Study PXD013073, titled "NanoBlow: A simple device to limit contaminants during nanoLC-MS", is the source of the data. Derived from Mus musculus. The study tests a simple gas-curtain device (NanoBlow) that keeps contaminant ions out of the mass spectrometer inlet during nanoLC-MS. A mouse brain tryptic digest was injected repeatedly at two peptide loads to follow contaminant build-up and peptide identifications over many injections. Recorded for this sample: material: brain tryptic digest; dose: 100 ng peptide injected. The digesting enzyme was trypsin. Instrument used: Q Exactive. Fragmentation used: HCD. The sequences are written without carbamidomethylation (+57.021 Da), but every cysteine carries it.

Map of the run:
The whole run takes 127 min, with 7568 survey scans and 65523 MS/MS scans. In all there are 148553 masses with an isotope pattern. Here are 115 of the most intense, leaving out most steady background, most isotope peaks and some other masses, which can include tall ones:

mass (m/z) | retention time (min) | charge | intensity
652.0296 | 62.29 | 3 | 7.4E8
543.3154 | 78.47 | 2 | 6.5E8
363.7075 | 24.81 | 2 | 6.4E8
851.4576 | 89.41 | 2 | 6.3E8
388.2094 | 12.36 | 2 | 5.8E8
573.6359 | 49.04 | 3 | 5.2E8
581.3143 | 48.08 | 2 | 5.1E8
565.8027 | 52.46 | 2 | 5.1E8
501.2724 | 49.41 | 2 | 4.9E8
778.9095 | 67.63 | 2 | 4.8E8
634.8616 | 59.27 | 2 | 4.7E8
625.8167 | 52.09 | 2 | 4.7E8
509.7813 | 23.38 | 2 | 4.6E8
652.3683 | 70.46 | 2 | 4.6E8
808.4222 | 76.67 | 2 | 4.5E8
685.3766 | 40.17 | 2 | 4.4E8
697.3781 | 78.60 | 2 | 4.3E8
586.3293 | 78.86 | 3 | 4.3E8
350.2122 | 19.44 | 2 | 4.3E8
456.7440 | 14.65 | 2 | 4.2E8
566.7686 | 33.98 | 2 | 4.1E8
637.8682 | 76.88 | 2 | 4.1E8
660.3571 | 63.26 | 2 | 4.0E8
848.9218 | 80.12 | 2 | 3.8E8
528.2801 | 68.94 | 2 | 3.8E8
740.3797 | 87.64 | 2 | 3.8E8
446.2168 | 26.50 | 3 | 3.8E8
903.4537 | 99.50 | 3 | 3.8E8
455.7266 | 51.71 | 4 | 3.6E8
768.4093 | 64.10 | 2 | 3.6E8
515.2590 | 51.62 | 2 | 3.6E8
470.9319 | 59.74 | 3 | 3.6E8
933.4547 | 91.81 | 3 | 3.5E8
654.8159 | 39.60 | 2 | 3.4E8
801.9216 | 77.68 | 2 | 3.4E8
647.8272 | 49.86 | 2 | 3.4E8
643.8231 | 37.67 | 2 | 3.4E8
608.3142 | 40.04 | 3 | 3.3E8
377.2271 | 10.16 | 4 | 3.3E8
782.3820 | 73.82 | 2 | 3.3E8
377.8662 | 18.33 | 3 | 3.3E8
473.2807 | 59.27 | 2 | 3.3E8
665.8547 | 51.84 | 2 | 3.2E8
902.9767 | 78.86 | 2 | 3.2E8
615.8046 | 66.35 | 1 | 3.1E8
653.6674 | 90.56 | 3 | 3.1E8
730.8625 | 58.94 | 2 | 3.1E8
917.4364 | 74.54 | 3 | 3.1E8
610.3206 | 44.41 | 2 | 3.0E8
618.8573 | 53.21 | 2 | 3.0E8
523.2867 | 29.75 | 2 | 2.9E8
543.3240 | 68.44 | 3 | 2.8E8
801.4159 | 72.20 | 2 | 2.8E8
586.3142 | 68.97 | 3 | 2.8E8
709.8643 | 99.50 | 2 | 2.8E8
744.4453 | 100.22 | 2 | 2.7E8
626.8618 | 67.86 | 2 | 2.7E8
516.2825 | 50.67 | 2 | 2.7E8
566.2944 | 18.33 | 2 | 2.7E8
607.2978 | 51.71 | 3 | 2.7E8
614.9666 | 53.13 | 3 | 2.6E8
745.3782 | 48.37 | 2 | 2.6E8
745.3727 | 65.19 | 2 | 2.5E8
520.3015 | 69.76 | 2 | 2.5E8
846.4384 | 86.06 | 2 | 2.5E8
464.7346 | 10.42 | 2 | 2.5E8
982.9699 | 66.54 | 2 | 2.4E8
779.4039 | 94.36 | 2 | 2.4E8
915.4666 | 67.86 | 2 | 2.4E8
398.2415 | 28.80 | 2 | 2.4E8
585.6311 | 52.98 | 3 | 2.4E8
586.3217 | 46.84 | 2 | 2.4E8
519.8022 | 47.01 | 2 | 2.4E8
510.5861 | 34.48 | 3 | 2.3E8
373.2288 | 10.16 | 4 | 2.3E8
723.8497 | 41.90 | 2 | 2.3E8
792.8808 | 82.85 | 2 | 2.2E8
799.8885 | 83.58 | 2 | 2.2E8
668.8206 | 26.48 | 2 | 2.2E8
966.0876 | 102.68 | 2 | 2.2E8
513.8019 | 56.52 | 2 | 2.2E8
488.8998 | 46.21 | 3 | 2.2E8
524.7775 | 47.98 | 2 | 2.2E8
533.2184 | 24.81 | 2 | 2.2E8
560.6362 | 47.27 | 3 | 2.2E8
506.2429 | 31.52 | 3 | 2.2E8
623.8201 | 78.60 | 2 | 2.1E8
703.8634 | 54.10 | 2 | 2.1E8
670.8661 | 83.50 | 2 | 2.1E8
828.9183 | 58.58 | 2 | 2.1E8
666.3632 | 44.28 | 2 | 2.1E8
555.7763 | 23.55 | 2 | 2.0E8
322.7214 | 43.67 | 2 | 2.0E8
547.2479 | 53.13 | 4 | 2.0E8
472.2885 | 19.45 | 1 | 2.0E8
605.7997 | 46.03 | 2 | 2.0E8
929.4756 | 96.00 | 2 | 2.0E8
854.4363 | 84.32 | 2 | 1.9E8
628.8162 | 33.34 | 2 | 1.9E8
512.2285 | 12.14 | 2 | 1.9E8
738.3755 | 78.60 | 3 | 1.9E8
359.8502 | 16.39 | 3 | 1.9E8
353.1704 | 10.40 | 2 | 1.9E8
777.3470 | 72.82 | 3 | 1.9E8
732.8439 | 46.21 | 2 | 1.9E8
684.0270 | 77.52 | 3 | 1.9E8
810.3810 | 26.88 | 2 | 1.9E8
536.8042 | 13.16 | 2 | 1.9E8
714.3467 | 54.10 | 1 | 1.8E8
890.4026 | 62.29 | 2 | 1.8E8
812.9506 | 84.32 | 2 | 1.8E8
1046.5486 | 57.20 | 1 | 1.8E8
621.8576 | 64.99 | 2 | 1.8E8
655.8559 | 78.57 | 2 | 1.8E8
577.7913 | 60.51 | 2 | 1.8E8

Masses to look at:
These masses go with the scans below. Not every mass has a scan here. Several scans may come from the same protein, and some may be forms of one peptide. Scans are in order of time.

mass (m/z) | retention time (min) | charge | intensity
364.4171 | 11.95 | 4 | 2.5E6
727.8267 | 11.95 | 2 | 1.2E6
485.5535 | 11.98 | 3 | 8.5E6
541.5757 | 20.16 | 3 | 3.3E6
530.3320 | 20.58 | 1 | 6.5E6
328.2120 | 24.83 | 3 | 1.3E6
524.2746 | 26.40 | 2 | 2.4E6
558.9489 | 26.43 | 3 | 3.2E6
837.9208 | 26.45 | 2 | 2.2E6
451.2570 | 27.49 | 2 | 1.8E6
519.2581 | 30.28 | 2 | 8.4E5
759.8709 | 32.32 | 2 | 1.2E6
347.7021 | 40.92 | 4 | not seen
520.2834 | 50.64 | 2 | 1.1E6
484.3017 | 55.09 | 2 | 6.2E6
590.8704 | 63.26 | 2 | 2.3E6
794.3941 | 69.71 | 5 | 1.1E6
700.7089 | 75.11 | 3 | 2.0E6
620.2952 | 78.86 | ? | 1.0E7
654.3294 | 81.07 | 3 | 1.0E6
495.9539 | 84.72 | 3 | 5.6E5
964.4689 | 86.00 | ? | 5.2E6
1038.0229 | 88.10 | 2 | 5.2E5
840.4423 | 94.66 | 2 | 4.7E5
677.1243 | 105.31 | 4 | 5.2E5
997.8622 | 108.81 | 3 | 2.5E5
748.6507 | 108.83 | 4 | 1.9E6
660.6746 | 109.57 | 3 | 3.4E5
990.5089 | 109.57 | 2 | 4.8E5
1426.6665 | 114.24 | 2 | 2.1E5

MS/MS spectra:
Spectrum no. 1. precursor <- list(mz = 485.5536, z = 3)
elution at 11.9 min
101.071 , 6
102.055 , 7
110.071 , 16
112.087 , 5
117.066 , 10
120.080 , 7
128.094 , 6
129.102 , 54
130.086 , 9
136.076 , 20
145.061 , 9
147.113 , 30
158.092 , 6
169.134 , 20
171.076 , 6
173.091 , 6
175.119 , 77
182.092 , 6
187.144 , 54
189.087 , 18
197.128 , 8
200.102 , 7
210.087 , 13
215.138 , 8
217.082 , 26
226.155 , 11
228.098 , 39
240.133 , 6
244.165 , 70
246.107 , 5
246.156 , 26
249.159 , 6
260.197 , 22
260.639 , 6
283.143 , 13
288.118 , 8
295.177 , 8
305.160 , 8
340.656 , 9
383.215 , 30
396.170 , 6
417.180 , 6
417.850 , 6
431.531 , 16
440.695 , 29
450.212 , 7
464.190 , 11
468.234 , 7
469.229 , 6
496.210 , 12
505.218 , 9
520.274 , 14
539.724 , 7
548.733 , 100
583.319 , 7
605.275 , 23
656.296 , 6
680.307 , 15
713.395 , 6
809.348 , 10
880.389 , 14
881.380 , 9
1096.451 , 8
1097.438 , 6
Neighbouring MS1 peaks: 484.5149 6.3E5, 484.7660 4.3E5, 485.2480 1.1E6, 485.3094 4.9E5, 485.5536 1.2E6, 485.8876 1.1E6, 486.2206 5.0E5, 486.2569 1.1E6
Top candidate: GSTISEAECHHAR
Assignment confidence: confident, 99%
Protein: PHD finger protein 24 (Phf24, Q80TL4)
Fragment ions:
548.733,y9^2+
175.119,y1
187.144,internal-TI-CO
228.098,b3-H2O
383.215,y3
440.695,y7^2+
246.156,y2
217.082,internal-SE
605.275,y10^2+
189.087,internal-ST
110.071,immonium H
680.307,y5
520.274,y4
880.389,y7
496.210,y8-H2O^2+
809.348,y6
117.066,a2
145.061,b2
340.656,y5^2+
505.218,y8^2+
197.128,internal-TI-H2O
1096.451,y9
288.118,internal-SEA
215.138,internal-TI
102.055,immonium E
539.724,y9-H2O^2+
171.076,internal-ST-H2O
396.170,y6-H2O^2+
158.092,y1-NH3
260.639,y4^2+
246.107,b3
112.087,immonium R-NH3

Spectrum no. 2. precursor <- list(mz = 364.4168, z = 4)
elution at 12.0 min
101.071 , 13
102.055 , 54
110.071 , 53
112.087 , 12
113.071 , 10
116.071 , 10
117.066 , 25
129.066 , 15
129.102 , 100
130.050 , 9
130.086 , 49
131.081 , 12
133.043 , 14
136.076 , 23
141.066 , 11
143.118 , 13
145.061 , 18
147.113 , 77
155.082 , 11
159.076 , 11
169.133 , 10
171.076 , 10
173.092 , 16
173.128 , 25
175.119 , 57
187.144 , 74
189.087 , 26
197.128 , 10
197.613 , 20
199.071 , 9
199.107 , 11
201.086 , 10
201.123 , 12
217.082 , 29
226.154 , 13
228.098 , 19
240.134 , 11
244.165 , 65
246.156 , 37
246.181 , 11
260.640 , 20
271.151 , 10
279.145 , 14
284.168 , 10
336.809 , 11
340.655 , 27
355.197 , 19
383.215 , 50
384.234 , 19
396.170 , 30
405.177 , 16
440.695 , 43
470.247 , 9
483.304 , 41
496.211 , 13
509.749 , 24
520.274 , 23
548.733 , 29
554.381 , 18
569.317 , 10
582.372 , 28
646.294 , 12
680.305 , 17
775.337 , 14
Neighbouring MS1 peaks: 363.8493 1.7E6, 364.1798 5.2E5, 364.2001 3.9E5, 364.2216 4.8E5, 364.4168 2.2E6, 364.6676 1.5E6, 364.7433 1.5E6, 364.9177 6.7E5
The same neutral mass as scan 1, at another charge and at about the same time. The peaks in common include scan 1's y2, y3, y4, y4^2+, y5, y5^2+, y7^2+ and y9^2+.
Top candidate: GSTISEAECHHAR
Assignment confidence: confident, 99%
Protein: PHD finger protein 24 (Phf24, Q80TL4)
Fragment ions:
175.119,y1
102.055,immonium E
110.071,immonium H
383.215,y3
440.695,y7^2+
246.156,y2
396.170,y6-H2O^2+
548.733,y9^2+
340.655,y5^2+
117.066,a2
520.274,y4
260.640,y4^2+
228.098,b3-H2O
145.061,b2
680.305,y5
405.177,y6^2+
133.043,immonium C(cam)
496.211,y8-H2O^2+
112.087,immonium R-NH3

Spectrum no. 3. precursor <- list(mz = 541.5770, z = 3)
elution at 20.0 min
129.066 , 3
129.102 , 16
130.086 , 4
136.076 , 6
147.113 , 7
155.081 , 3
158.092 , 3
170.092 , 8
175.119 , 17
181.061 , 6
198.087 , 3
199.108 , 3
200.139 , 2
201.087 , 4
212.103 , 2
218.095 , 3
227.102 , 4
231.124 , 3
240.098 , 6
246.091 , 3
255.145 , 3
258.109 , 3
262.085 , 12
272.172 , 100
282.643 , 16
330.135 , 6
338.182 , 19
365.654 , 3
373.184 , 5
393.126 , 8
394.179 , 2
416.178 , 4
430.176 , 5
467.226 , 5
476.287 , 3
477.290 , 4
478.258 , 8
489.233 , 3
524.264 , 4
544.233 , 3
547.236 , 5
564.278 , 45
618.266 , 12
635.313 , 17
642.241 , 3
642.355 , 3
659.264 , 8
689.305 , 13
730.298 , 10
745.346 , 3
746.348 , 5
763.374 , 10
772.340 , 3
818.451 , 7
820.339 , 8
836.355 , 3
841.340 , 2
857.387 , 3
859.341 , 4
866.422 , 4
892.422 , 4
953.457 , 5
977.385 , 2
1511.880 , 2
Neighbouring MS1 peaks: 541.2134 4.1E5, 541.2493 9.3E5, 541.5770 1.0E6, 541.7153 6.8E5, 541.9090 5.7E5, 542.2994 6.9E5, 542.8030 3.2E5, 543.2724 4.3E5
Top candidate: no confident match

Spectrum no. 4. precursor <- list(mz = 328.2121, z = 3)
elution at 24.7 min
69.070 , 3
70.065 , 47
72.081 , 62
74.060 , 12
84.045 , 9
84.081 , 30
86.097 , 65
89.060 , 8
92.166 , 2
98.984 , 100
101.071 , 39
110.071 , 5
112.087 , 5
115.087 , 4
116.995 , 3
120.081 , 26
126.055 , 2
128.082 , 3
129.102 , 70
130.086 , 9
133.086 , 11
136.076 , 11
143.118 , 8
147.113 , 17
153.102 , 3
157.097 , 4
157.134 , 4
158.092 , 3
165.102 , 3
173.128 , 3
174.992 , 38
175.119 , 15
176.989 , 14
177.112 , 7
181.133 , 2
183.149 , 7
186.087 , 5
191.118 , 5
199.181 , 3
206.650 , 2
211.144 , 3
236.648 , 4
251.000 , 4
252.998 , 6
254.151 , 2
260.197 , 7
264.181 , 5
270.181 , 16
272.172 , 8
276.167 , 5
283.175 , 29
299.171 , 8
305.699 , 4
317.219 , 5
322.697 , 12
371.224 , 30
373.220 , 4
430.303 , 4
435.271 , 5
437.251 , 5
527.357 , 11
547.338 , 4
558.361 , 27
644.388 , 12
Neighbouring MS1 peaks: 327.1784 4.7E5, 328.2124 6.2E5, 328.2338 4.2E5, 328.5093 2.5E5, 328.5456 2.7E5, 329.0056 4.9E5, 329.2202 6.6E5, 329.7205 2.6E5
Top candidate: IKPPFKPR
Assignment confidence: confident, 99%
Protein: Protein kinase C epsilon type (Prkce, P16054)
Fragment ions:
86.097,immonium L/I
70.065,immonium P
84.081,immonium K-NH3
371.224,y6^2+
283.175,b5-H2O^2+
120.081,immonium F
175.119,y1
322.697,y5^2+
644.388,y5
272.172,y2
112.087,immonium R-NH3
435.271,y7^2+
547.338,y4
373.220,internal-PFK
158.092,y1-NH3

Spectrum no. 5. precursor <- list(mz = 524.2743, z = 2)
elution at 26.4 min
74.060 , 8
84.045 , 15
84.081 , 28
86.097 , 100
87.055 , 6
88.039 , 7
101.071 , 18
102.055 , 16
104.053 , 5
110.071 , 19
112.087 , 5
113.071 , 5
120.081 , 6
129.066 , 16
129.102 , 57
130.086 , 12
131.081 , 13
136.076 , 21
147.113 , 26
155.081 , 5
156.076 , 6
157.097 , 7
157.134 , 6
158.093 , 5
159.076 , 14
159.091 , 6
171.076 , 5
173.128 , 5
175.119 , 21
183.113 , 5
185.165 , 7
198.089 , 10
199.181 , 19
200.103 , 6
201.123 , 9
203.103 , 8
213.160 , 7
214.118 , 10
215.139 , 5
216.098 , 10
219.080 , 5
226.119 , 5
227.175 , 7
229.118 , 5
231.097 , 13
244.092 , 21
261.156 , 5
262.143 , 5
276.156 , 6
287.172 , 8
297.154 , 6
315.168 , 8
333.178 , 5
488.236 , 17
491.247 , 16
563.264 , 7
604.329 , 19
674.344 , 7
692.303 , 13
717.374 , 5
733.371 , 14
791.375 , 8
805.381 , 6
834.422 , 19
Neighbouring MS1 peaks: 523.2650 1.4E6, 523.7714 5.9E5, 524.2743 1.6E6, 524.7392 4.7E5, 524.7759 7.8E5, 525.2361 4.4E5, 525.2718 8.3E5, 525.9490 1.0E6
Top candidate: GGVTEISAADK
Assignment confidence: confident, 99%
Protein: Xaa-Pro aminopeptidase 1 (Xpnpep1, Q6P1B1)
Fragment ions:
86.097,immonium L/I
129.102,y1-H2O
84.081,immonium K-NH3
147.113,y1
604.329,y6
834.422,y8
102.055,immonium E
491.247,y5
84.045,immonium E-H2O
733.371,y7
130.086,y1-NH3
214.118,b3
74.060,immonium T
287.172,a4
315.168,b4
88.039,immonium D
87.055,a2
297.154,b4-H2O
262.143,y2
333.178,y3

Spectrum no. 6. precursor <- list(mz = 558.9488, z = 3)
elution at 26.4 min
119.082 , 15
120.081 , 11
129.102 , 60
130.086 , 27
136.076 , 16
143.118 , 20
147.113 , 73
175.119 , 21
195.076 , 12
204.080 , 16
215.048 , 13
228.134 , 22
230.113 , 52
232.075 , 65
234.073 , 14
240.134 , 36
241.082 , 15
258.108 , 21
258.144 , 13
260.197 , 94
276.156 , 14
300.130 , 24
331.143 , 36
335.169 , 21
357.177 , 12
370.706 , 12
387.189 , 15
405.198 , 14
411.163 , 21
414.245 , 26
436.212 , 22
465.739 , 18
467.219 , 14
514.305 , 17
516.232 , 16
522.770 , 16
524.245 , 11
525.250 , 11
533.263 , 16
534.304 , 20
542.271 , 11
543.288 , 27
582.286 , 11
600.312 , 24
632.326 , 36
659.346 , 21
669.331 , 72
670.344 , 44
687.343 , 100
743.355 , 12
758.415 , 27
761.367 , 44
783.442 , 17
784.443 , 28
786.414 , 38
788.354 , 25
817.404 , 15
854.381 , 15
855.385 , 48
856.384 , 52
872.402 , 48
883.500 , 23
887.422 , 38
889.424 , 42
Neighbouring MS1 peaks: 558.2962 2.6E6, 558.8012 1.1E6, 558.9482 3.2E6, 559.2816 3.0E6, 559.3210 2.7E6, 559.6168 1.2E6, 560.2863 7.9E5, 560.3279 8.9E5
Top candidate: RGTVEGSVQEVQEEK
Assignment confidence: confident, 99%
Protein: PHD finger protein 24 (Phf24, Q80TL4)
Fragment ions:
687.343,b7
147.113,y1
669.331,b7-H2O
129.102,y1-H2O
872.402,y7-NH3
761.367,y6
889.424,y7
786.414,b8
632.326,y5
543.288,b5
758.415,a8
130.086,y1-NH3
414.245,b4
600.312,b6
436.212,y7-H2O^2+
335.169,b7-H2O^2+
659.346,a7
516.232,y4-NH3
387.189,y3-H2O
276.156,y2
405.198,y3
258.144,y2-H2O
357.177,internal-VQE
743.355,y6-H2O

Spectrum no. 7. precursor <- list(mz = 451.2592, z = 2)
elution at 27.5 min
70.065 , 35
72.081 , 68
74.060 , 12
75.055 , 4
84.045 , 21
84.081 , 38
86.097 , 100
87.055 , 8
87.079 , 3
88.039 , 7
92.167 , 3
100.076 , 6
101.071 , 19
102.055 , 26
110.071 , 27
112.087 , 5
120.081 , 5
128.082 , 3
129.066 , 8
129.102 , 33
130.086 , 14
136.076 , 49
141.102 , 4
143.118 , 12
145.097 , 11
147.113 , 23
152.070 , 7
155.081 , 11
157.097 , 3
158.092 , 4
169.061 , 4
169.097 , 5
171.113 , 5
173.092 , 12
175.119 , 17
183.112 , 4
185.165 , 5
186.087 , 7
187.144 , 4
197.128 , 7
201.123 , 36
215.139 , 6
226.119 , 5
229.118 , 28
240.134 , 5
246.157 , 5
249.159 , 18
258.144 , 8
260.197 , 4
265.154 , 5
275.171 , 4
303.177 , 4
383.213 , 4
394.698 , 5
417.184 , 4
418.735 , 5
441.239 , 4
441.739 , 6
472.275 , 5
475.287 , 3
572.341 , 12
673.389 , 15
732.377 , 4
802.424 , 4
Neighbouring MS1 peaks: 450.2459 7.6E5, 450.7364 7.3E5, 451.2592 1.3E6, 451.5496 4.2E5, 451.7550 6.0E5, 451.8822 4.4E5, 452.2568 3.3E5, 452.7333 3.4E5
Top candidate: VETPSLQK
Assignment confidence: probable, 90%
Protein: G protein-regulated inducer of neurite outgrowth 1 (Gprin1, Q3UNH4)
Fragment ions:
86.097,immonium L/I
72.081,immonium V
84.081,immonium K-NH3
201.123,a2
70.065,immonium P
129.102,y1-H2O
229.118,b2
102.055,immonium E
147.113,y1
84.045,immonium E-H2O
101.071,immonium Q
673.389,y6
130.086,y1-NH3
74.060,immonium T
572.341,y5
258.144,y2-NH3
802.424,y7
275.171,y2
475.287,y4

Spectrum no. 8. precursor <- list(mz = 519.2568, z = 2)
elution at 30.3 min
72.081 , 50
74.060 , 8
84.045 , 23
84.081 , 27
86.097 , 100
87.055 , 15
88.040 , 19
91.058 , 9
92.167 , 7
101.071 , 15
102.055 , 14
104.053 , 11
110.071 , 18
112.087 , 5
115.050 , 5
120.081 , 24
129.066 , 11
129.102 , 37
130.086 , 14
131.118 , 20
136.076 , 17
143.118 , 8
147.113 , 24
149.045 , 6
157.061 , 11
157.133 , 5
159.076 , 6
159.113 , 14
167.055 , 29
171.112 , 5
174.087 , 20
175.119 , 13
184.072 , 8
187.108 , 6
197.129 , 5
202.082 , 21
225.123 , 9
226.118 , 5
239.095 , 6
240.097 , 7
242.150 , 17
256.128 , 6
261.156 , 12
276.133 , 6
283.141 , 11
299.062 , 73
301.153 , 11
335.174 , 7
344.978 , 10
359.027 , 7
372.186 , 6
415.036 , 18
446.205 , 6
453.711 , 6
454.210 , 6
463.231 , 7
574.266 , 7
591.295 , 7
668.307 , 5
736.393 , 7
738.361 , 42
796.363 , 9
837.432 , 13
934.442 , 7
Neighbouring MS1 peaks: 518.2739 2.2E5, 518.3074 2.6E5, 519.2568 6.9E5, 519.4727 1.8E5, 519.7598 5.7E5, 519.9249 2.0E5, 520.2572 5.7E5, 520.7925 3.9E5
Top candidate: LQQFMENK
Assignment confidence: confident, 98%
Protein: Microtubule-actin cross-linking factor 1, isoforms 1/2/3/4 (Macf1, Q9QXZ0)
Fragment ions:
86.097,immonium L/I
129.102,y1-H2O
84.081,immonium K-NH3
147.113,y1
120.081,immonium F
84.045,immonium E-H2O
242.150,b2
87.055,immonium N
101.071,immonium Q
102.055,immonium E
130.086,y1-NH3
261.156,y2
104.053,immonium M
225.123,b2-NH3
796.363,y6
454.210,y7-NH3^2+
372.186,y3-H2O
453.711,y7-H2O^2+
668.307,y5

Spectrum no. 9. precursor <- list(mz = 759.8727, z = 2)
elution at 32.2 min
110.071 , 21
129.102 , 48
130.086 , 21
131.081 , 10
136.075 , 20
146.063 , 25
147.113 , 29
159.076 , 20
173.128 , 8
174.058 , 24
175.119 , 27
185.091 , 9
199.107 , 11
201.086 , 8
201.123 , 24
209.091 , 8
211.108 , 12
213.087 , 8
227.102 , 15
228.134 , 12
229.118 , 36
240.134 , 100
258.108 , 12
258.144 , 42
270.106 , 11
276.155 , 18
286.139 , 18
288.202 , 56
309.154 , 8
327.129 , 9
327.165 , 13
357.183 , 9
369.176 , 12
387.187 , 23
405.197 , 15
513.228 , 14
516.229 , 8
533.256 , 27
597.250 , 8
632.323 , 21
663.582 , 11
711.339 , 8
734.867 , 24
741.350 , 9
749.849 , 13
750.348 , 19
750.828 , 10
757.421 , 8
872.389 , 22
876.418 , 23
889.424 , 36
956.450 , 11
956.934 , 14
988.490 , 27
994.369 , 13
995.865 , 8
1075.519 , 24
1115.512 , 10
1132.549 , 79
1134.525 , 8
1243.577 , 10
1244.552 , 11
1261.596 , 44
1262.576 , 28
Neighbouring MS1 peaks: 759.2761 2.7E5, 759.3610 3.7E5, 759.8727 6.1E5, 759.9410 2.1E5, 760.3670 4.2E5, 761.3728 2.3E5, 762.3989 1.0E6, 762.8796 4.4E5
Compared with scan 6, the neutral mass is about 156.09 Da lighter. Recurring here: scan 6's y1, y2, y3, y5 and y7. Shifted by that mass: that scan's b4 to 258.144 (b3 here), b5 to 387.187 (b4 here).
Top candidate: GTVEGSVQEVQEEK
Assignment confidence: confident, 99%
Protein: PHD finger protein 24 (Phf24, Q80TL4)
Fragment ions:
240.134,b3-H2O
1132.549,y10
129.102,y1-H2O
1261.596,y11
258.144,b3
889.424,y7
229.118,internal-VE
147.113,y1
988.490,y8
533.256,y4
201.123,internal-TV
1075.519,y9
387.187,b4
632.323,y5
130.086,y1-NH3
159.076,b2
286.139,internal-VEG
276.155,y2
405.197,y3
513.228,b6-H2O
258.108,internal-QE
228.134,internal-VQ
211.108,internal-VE-H2O
369.176,b4-H2O
1244.552,y11-NH3
1115.512,y10-NH3
131.081,a2
1243.577,b12
173.128,internal-TV-CO
516.229,y4-NH3

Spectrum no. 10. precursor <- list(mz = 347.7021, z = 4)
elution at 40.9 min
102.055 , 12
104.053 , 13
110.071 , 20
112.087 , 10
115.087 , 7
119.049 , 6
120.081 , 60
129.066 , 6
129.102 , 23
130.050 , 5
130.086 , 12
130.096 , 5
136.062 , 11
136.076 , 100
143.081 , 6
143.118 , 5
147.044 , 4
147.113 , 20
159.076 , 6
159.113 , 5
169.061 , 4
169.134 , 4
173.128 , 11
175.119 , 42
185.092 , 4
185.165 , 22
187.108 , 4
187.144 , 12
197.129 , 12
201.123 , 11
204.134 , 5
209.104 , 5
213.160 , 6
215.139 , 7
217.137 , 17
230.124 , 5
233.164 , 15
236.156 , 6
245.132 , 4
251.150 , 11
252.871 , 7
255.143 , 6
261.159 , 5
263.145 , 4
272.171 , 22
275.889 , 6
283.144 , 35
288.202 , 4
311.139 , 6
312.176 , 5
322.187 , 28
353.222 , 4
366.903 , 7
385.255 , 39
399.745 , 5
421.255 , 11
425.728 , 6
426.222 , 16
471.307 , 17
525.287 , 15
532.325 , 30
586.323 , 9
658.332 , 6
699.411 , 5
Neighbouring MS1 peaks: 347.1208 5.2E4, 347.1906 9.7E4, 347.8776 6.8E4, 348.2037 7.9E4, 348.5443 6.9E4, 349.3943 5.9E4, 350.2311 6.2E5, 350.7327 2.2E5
Top candidate: LHAVVETLVNHR
Assignment confidence: confident, 99%
Protein: Sorting nexin-1 (Snx1, Q9WV80)
Fragment ions:
175.119,y1
322.187,b3
110.071,immonium H
426.222,y3
525.287,y4
102.055,immonium E
421.255,b4
251.150,b2
112.087,immonium R-NH3
425.728,y7-H2O^2+
312.176,y2
263.145,y4^2+

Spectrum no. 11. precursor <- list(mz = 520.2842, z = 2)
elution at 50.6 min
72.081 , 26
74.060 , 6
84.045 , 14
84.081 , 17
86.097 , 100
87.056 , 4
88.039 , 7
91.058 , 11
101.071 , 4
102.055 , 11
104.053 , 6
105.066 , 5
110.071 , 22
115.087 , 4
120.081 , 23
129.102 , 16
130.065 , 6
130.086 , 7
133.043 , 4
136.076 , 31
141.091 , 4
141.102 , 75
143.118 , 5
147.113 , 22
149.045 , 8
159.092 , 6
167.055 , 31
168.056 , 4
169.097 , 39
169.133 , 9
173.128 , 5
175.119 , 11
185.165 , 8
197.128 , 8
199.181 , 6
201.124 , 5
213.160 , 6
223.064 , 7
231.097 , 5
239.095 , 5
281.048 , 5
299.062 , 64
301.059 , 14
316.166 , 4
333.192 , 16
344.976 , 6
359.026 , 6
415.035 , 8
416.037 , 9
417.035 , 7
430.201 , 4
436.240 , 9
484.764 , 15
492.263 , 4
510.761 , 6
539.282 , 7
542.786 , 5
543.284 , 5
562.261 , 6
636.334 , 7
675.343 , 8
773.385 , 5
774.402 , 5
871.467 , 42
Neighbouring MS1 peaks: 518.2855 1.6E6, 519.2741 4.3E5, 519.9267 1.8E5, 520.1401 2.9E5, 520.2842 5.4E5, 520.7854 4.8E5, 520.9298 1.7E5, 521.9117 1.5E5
Top candidate: APPVLNDWK
Assignment confidence: confident, 99%
Protein: DmX-like protein 2 (Dmxl2, Q8BPN8)
Fragment ions:
86.097,immonium L/I
141.102,a2
871.467,y7
169.097,b2
72.081,immonium V
147.113,y1
84.081,immonium K-NH3
333.192,y2
129.102,y1-H2O
484.764,y8^2+
169.133,internal-PV-CO
436.240,y7^2+
185.165,internal-VL-CO
675.343,y5
197.128,internal-PV
539.282,internal-PVLND
636.334,internal-PPVLND
130.086,y1-NH3
88.039,immonium D
159.092,immonium W
213.160,internal-VL
562.261,y4
87.056,immonium N
316.166,y2-NH3

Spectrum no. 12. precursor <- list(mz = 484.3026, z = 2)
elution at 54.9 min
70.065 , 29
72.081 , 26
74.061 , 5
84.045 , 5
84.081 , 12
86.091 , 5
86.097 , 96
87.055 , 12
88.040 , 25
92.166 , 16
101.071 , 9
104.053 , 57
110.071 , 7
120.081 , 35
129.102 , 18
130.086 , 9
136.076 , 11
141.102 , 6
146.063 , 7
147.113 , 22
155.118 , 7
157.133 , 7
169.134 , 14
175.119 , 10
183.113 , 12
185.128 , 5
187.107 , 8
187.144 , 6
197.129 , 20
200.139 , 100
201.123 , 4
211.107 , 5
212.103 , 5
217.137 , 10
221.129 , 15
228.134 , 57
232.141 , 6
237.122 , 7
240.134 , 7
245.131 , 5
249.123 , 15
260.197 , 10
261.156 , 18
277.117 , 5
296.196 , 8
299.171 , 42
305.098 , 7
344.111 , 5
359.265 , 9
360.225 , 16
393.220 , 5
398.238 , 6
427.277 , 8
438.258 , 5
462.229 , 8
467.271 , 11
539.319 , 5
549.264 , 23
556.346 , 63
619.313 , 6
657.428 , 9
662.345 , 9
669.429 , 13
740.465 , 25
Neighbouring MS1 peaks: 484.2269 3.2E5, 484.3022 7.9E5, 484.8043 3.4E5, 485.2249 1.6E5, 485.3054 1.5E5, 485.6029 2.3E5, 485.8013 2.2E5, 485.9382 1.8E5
Top candidate: NLAIPVVNK
Assignment confidence: confident, 99%
Protein: Rap1 GTPase-GDP dissociation stimulator 1 (Rap1gds1, E9Q912)
Fragment ions:
200.139,a2
86.097,immonium L/I
556.346,y5
228.134,b2
299.171,b3
70.065,immonium P
72.081,immonium V
740.465,y7
147.113,y1
197.129,internal-PV
129.102,y1-H2O
261.156,y2
360.225,y3
169.134,internal-PV-CO
669.429,y6
84.081,immonium K-NH3
87.055,a1
130.086,y1-NH3
427.277,y8^2+
296.196,internal-PVV
157.133,internal-LA-CO
185.128,internal-LA
211.107,b2-NH3
539.319,y5-NH3

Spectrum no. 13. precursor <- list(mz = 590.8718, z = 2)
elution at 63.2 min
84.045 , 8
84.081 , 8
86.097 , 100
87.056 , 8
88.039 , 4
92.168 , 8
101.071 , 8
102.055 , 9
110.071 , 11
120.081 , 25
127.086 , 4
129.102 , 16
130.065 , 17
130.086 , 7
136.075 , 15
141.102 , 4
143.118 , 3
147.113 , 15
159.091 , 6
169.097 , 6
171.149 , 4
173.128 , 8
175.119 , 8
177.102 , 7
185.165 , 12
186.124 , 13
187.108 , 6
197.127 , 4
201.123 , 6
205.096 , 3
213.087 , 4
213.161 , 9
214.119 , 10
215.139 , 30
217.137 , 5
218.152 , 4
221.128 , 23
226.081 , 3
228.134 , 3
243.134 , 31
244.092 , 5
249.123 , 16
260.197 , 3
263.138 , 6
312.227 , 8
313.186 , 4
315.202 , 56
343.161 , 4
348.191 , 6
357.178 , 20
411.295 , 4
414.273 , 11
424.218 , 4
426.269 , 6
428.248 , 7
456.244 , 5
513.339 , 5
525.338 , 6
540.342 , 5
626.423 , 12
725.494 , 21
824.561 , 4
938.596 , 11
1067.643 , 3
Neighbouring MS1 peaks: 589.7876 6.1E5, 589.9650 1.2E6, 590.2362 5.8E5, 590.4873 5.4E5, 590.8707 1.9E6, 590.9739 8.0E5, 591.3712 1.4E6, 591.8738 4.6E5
Top candidate: IENVVLVVPAK
Assignment confidence: confident, 99%
Protein: Xaa-Pro aminopeptidase 1 (Xpnpep1, Q6P1B1)
Fragment ions:
86.097,immonium L/I
315.202,y3
243.134,b2
215.139,a2
725.494,y7
357.178,b3
129.102,y1-H2O
147.113,y1
186.124,internal-NV-CO
185.165,internal-VL-CO
626.423,y6
938.596,y9
414.273,y4
214.119,internal-NV
102.055,immonium E
213.161,internal-VL
84.045,immonium E-H2O
312.227,internal-VVL
87.056,immonium N
84.081,immonium K-NH3
428.248,a4
130.086,y1-NH3
426.269,internal-NVVL
169.097,internal-PA
201.123,y2-NH3
513.339,y5
456.244,b4
244.092,internal-EN
313.186,internal-NVV
411.295,internal-VVLV
343.161,internal-ENV
141.102,internal-PA-CO
824.561,y8
218.152,y2
197.127,internal-VP
226.081,internal-EN-H2O
1067.643,y10

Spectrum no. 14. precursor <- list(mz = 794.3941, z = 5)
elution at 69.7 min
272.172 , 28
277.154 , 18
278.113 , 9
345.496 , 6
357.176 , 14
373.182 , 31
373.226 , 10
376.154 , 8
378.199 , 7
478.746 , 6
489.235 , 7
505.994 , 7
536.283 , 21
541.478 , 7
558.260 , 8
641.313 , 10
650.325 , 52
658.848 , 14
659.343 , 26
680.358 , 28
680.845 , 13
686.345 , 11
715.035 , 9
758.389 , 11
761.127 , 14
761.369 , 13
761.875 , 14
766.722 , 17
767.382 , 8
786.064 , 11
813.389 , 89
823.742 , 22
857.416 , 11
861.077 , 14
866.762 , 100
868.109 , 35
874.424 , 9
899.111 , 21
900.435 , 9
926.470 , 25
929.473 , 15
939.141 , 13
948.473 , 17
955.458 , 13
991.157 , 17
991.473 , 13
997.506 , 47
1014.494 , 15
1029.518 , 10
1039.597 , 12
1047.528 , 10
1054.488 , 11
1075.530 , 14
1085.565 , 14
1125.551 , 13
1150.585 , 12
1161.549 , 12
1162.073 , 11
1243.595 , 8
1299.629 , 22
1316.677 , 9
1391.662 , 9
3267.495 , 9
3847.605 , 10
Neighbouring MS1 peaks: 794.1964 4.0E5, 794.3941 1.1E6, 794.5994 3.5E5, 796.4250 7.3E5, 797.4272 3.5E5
Top candidate: IYTLSSNKPQRPGFSHENIQGGGEPFQALYNYTPR picked at isotope +1
Assignment confidence: likely, 70%
Could also be: another sequence or form, unlikely, 30%
Protein: Sorbin and SH3 domain-containing protein 2 (Sorbs2, Q3UTJ2), if the peptide is right
Fragment ions:
866.762,b24^3+
813.389,y6
650.325,y5
997.506,y8
272.172,y2
926.470,y7
823.742,b23^3+
1299.629,b24^2+
536.283,y4
899.111,b25^3+
277.154,b2
766.722,b20^3+
1014.494,b28^3+
1085.565,b19^2+
357.176,internal-ENI
1125.551,y9
761.369,b7-H2O
686.345,b18^3+
373.226,y3
278.113,internal-YN
378.199,b3

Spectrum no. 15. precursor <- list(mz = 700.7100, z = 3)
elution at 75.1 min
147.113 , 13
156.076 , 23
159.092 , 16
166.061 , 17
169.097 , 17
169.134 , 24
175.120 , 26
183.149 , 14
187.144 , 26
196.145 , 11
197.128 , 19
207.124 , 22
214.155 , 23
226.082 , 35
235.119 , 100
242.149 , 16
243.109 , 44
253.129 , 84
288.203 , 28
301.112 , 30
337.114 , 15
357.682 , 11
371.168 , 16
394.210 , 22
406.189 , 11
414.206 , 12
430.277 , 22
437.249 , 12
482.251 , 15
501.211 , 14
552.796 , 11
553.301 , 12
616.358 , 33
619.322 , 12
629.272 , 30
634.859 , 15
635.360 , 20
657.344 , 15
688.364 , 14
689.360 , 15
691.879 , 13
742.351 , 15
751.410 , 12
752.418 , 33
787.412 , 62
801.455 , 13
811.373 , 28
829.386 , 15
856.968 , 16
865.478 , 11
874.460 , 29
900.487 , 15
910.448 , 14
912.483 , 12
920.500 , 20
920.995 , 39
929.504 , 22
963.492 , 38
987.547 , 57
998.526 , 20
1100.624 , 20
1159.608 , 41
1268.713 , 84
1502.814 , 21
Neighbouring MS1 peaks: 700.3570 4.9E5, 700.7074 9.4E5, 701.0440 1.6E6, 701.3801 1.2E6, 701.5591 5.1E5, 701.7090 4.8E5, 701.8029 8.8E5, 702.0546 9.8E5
Top candidate: NQQQVPHPAISGNIWAALR
Assignment confidence: confident, 99%
Protein: PEX5-related protein (Pex5l, Q8C437)
Fragment ions:
1268.713,y12
987.547,y9
243.109,b2
920.995,y17-NH3^2+
963.492,b18^2+
226.082,b2-NH3
616.358,y5
288.203,y2
175.120,y1
430.277,y4
929.504,y17^2+
1502.814,y14
635.360,y12^2+ isotope
1100.624,y10
920.500,y17-H2O^2+
371.168,b3
159.092,immonium W
856.968,y16-NH3^2+
634.859,y12^2+
801.455,y15^2+
865.478,y16^2+

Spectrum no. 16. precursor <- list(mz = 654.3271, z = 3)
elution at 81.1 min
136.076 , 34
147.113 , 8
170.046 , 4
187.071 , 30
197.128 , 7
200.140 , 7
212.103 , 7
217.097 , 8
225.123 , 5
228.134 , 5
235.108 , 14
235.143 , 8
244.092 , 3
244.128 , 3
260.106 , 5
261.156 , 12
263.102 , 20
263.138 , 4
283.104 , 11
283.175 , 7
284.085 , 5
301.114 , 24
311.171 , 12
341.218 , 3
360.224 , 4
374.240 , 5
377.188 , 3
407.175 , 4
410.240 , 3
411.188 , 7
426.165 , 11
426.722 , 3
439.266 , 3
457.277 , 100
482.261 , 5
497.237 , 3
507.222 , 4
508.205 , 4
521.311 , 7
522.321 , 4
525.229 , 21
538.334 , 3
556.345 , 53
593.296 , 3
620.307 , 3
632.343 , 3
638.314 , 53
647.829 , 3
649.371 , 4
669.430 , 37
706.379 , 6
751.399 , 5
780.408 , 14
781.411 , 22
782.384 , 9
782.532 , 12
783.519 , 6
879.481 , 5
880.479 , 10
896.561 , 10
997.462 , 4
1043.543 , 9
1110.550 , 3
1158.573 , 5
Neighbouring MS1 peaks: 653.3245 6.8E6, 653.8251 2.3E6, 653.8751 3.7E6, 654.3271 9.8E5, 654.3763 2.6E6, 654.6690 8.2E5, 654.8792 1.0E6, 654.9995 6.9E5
Top candidate: unidentified

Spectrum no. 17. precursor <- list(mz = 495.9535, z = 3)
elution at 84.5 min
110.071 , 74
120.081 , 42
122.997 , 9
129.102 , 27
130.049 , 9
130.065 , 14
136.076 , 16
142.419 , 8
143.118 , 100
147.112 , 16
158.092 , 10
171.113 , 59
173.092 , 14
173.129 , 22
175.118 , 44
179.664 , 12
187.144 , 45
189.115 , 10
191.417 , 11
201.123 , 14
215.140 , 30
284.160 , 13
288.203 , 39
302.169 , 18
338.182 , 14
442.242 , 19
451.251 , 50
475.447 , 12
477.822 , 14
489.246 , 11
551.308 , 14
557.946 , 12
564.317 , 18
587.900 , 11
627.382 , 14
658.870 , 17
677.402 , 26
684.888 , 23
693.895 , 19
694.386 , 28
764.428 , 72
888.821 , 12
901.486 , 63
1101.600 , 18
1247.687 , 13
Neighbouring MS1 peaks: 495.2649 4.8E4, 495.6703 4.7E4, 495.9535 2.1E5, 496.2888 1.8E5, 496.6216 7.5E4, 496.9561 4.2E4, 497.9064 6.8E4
Top candidate: VATLSLHSLFELR
Assignment confidence: confident, 99%
Protein: Electrogenic sodium bicarbonate cotransporter 1 (Slc4a4, O88343) (or a close relative)
Fragment ions:
143.118,a2
110.071,immonium H
764.428,y6
901.486,y7
171.113,b2
451.251,y7^2+
187.144,internal-TL-CO
175.118,y1
120.081,immonium F
288.203,y2
215.140,internal-TL
677.402,y5
684.888,y12-H2O^2+
173.129,internal-LS-CO
693.895,y12^2+
442.242,y7-H2O^2+
302.169,internal-TLS
1101.600,y9
564.317,y4
173.092,internal-AT
201.123,internal-LS
551.308,y9^2+
338.182,internal-SLH
284.160,internal-TLS-H2O
158.092,y1-NH3

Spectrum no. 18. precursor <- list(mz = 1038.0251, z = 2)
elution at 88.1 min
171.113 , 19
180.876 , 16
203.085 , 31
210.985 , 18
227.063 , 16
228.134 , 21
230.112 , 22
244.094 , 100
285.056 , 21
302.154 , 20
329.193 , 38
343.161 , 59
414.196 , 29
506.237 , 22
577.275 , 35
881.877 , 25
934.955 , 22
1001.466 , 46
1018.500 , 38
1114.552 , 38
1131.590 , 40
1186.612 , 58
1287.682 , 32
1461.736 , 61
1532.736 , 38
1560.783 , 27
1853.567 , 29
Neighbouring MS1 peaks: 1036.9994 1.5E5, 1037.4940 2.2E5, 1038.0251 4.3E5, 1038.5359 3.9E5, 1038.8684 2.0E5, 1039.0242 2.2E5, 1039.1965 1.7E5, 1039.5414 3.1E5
Top candidate: DQVASLSSGVIQEALANNMK
Assignment confidence: probable, 90%
Protein: Microtubule-actin cross-linking factor 1, isoforms 1/2/3/4 (Macf1, Q9QXZ0)
Fragment ions:
244.094,b2
1461.736,y14
343.161,b3
1001.466,y9-NH3
1131.590,y10
1018.500,y9
1114.552,y10-NH3
577.275,y5
1287.682,y12
414.196,b4
506.237,y4
228.134,internal-QV
171.113,internal-VA
227.063,b2-NH3

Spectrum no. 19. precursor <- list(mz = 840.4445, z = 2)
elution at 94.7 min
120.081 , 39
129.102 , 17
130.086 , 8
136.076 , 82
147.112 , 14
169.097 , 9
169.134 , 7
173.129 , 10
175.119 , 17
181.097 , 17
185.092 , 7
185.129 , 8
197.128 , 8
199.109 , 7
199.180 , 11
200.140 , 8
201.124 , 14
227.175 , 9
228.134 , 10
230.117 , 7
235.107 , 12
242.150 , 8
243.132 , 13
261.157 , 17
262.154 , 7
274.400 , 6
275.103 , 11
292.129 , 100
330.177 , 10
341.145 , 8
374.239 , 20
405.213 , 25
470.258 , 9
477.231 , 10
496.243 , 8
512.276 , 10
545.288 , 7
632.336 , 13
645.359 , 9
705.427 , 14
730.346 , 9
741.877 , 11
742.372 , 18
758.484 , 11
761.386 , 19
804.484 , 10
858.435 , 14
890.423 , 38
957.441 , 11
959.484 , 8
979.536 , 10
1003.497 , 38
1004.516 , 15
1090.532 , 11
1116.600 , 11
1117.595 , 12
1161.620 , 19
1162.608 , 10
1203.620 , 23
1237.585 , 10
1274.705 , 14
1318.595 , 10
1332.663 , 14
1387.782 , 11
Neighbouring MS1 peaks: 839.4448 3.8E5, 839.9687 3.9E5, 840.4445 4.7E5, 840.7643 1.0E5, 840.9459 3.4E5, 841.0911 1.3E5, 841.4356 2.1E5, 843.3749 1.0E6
Top candidate: FSIESLLEEETQVR
Assignment confidence: probable, 90%
Protein: Sorbin and SH3 domain-containing protein 2 (Sorbs2, Q3UTJ2)
Fragment ions:
120.081,immonium F
1003.497,y8
890.423,y7
1203.620,y10
761.386,y6
175.119,y1
1332.663,y11
632.336,y5
1117.595,y9 isotope
235.107,b2
1116.600,y9
477.231,b4
330.177,b3-H2O
Probably co-isolated: YQILNNEVFAILNK (2+, m/z 839.96): y1 147.112, y2 261.157, b2 292.129, y3 374.239, b3 405.213, y6 705.427, y10 1161.620, y11 1274.705

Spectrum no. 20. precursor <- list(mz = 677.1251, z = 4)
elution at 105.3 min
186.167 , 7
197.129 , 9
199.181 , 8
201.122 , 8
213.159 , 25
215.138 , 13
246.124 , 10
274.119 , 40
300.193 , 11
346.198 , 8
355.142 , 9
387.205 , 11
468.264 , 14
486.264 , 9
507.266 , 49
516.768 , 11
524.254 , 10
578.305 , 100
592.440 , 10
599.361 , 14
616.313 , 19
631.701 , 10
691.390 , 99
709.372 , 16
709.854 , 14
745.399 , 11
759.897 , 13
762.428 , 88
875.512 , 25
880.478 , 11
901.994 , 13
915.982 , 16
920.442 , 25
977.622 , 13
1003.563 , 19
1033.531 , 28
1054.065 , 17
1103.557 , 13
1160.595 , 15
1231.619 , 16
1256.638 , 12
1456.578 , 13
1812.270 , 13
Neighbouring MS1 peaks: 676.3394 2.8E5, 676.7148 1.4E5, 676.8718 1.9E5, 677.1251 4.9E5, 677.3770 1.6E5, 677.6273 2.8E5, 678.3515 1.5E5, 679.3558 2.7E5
Top candidate: VLSWIPSNN[Deamidated]HQLQLAGALAIANFAR
Assignment confidence: unlikely, 30%
Could also be: VLSWIPSN[Deamidated]NHQLQLAGALAIANFAR, unlikely, 25%; VLSWIPSNNHQLQ[Deamidated]LAGALAIANFAR, unlikely, 15%; VLSWIPSNNHQ[Deamidated]LQLAGALAIANFAR, unlikely, 15%; another sequence or form, unlikely, 15%
Protein: Rap1 GTPase-GDP dissociation stimulator 1 (Rap1gds1, E9Q912)
Fragment ions, assuming the first:
578.305,y5
691.390,y6
762.428,y7
507.266,y4
274.119,internal-SW
875.512,y8
213.159,b2
1003.563,y10
1054.065,y20^2+
915.982,b17^2+
599.361,b5
468.264,b4-H2O
759.897,b13^2+
387.205,internal-LSW
745.399,y7-NH3
300.193,b3
246.124,internal-SW-CO
486.264,b4
201.122,internal-LS
346.198,y6^2+

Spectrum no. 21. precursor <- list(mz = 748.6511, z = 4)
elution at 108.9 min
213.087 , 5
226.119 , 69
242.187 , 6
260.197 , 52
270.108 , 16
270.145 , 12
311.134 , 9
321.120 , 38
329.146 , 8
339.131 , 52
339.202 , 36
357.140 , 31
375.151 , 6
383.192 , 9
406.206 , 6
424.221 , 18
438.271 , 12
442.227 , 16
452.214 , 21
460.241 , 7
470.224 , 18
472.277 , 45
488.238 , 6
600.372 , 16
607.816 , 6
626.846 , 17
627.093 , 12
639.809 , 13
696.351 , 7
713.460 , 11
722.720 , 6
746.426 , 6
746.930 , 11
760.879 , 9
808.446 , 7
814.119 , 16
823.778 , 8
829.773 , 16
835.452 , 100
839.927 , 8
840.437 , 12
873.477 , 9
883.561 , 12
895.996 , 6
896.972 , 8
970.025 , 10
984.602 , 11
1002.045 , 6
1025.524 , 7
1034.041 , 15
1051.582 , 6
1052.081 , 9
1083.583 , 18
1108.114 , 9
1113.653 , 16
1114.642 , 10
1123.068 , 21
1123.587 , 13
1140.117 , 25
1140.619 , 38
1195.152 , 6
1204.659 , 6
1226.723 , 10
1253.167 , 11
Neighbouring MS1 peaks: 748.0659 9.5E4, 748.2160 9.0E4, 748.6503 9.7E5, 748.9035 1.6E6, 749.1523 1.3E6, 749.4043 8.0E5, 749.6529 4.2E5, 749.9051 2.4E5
Top candidate: EASSLPQLVEM[Oxidation]IADHQIETGLLKPDLK
Assignment confidence: confident, 99%
Protein: Electrogenic sodium bicarbonate cotransporter 1 (Slc4a4, O88343)
Fragment ions:
835.452,y22^3+
226.119,internal-PQ
260.197,y2
472.277,y4
1140.619,y20^2+ isotope
339.202,internal-LPQ
357.140,b4-H2O
1140.117,y20^2+
1083.583,y19^2+
470.224,b5-H2O
270.108,b3-H2O
1113.653,y10
600.372,y5
1034.041,y18^2+
438.271,internal-PQLV
883.561,y8
746.930,y13^2+ isotope
984.602,y9
713.460,y6
1226.723,y11
1052.081,y19-CH4SO^2+ isotope
1108.114,y20-CH4SO^2+
460.241,a5
1025.524,y18-NH3^2+
746.426,y13^2+
1051.582,y19-CH4SO^2+
722.720,y19^3+
1002.045,y18-CH4SO^2+
242.187,y2-H2O
488.238,b5
895.996,y16^2+
375.151,b4
1195.152,y21-H2O^2+
213.087,internal-PD

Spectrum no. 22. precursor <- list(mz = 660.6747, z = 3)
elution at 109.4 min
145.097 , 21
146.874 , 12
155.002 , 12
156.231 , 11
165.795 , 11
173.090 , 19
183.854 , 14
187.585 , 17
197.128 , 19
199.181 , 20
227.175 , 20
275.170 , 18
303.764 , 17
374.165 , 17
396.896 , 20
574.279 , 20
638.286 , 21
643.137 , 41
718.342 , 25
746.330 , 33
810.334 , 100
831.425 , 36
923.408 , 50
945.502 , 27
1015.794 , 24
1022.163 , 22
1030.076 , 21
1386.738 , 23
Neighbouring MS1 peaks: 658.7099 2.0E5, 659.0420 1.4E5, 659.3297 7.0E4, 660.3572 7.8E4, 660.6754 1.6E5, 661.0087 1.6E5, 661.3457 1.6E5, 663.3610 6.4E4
Top candidate: TASDLMVLLLLGDESM[Oxidation]QK
Assignment confidence: probable, 90%
Protein: Rap1 GTPase-GDP dissociation stimulator 1 (Rap1gds1, E9Q912)
Fragment ions:
810.334,y7
923.408,y8
831.425,b8
746.330,y7-CH4SO
718.342,b7
638.286,y5
145.097,a2
227.175,internal-LL
574.279,y5-CH4SO
199.181,internal-LL-CO
173.090,b2
275.170,y2

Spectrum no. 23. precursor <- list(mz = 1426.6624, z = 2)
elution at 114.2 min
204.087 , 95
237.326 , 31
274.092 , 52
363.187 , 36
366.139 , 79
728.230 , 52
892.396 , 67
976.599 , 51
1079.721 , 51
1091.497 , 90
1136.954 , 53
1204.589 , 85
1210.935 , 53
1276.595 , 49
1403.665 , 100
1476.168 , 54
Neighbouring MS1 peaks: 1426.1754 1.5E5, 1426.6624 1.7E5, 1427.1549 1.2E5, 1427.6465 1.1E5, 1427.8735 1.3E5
Top candidate: TEGSLEGCLDCLLQALAQNNAETSEK picked at isotope +1
Assignment confidence: possible, 60%
Could also be: another sequence or form, possible, 40%
Protein: Rap1 GTPase-GDP dissociation stimulator 1 (Rap1gds1, E9Q912), if the peptide is right
Fragment ions:
1403.665,y13
1091.497,y10
1204.589,y11
892.396,y8
363.187,y3

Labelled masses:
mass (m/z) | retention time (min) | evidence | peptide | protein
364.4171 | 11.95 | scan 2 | GSTISEAECHHAR | Phf24
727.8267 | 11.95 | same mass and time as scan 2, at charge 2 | GSTISEAECHHAR | Phf24
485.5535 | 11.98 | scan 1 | GSTISEAECHHAR | Phf24
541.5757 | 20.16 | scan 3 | no label | -
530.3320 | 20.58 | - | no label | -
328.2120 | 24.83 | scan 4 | IKPPFKPR | Prkce
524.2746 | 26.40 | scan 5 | GGVTEISAADK | Xpnpep1
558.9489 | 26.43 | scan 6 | RGTVEGSVQEVQEEK | Phf24
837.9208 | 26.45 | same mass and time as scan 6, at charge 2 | RGTVEGSVQEVQEEK | Phf24
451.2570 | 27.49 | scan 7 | VETPSLQK | Gprin1
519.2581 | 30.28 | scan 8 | LQQFMENK | Macf1
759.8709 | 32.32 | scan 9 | GTVEGSVQEVQEEK | Phf24
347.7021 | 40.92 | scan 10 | LHAVVETLVNHR | Snx1
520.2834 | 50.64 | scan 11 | APPVLNDWK | Dmxl2
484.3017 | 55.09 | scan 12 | NLAIPVVNK | Rap1gds1
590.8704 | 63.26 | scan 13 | IENVVLVVPAK | Xpnpep1
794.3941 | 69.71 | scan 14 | IYTLSSNKPQRPGFSHENIQGGGEPFQALYNYTPR picked at isotope +1 (uncertain) | Sorbs2, if the peptide is right
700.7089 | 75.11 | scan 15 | NQQQVPHPAISGNIWAALR | Pex5l
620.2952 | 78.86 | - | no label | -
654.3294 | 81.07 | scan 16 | no label | -
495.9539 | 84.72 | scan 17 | VATLSLHSLFELR | Slc4a4 (or a close relative)
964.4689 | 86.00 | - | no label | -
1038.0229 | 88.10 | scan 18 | DQVASLSSGVIQEALANNMK | Macf1
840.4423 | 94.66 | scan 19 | FSIESLLEEETQVR | Sorbs2
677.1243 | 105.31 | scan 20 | VLSWIPSNN[Deamidated]HQLQLAGALAIANFAR (site uncertain) | Rap1gds1
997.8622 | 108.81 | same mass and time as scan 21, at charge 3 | EASSLPQLVEM[Oxidation]IADHQIETGLLKPDLK | Slc4a4
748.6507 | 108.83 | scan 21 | EASSLPQLVEM[Oxidation]IADHQIETGLLKPDLK | Slc4a4
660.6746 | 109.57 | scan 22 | TASDLMVLLLLGDESM[Oxidation]QK | Rap1gds1
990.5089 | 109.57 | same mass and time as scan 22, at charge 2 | TASDLMVLLLLGDESM[Oxidation]QK | Rap1gds1
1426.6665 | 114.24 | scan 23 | TEGSLEGCLDCLLQALAQNNAETSEK picked at isotope +1 (uncertain) | Rap1gds1, if the peptide is right

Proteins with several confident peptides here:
- Scans 1, 2, 6 and 9: 3 peptides of PHD finger protein 24 (Phf24, Q80TL4). These scans cover residues 45-59 and 308-320 of its 400 residues.
- Scans 5 and 13: 2 peptides of Xaa-Pro aminopeptidase 1 (Xpnpep1, Q6P1B1). These scans cover residues 355-365 and 536-546 of its 623 residues.
- Scans 8 and 18: 2 peptides of Microtubule-actin cross-linking factor 1, isoforms 1/2/3/4 (Macf1, Q9QXZ0). These scans cover residues 4100-4119 and 4195-4202 of its 7354 residues.
- Scans 12, 20 and 22: 3 peptides of Rap1 GTPase-GDP dissociation stimulator 1 (Rap1gds1, E9Q912). These scans cover residues 291-308, 321-345 and 387-395 of its 607 residues. Scan 23 may belong here too.
- Scans 17 and 21: 2 peptides of Electrogenic sodium bicarbonate cotransporter 1 (Slc4a4, O88343). These scans cover residues 150-162 and 175-201 of its 1079 residues. 1 of the peptides could also come from a close relative.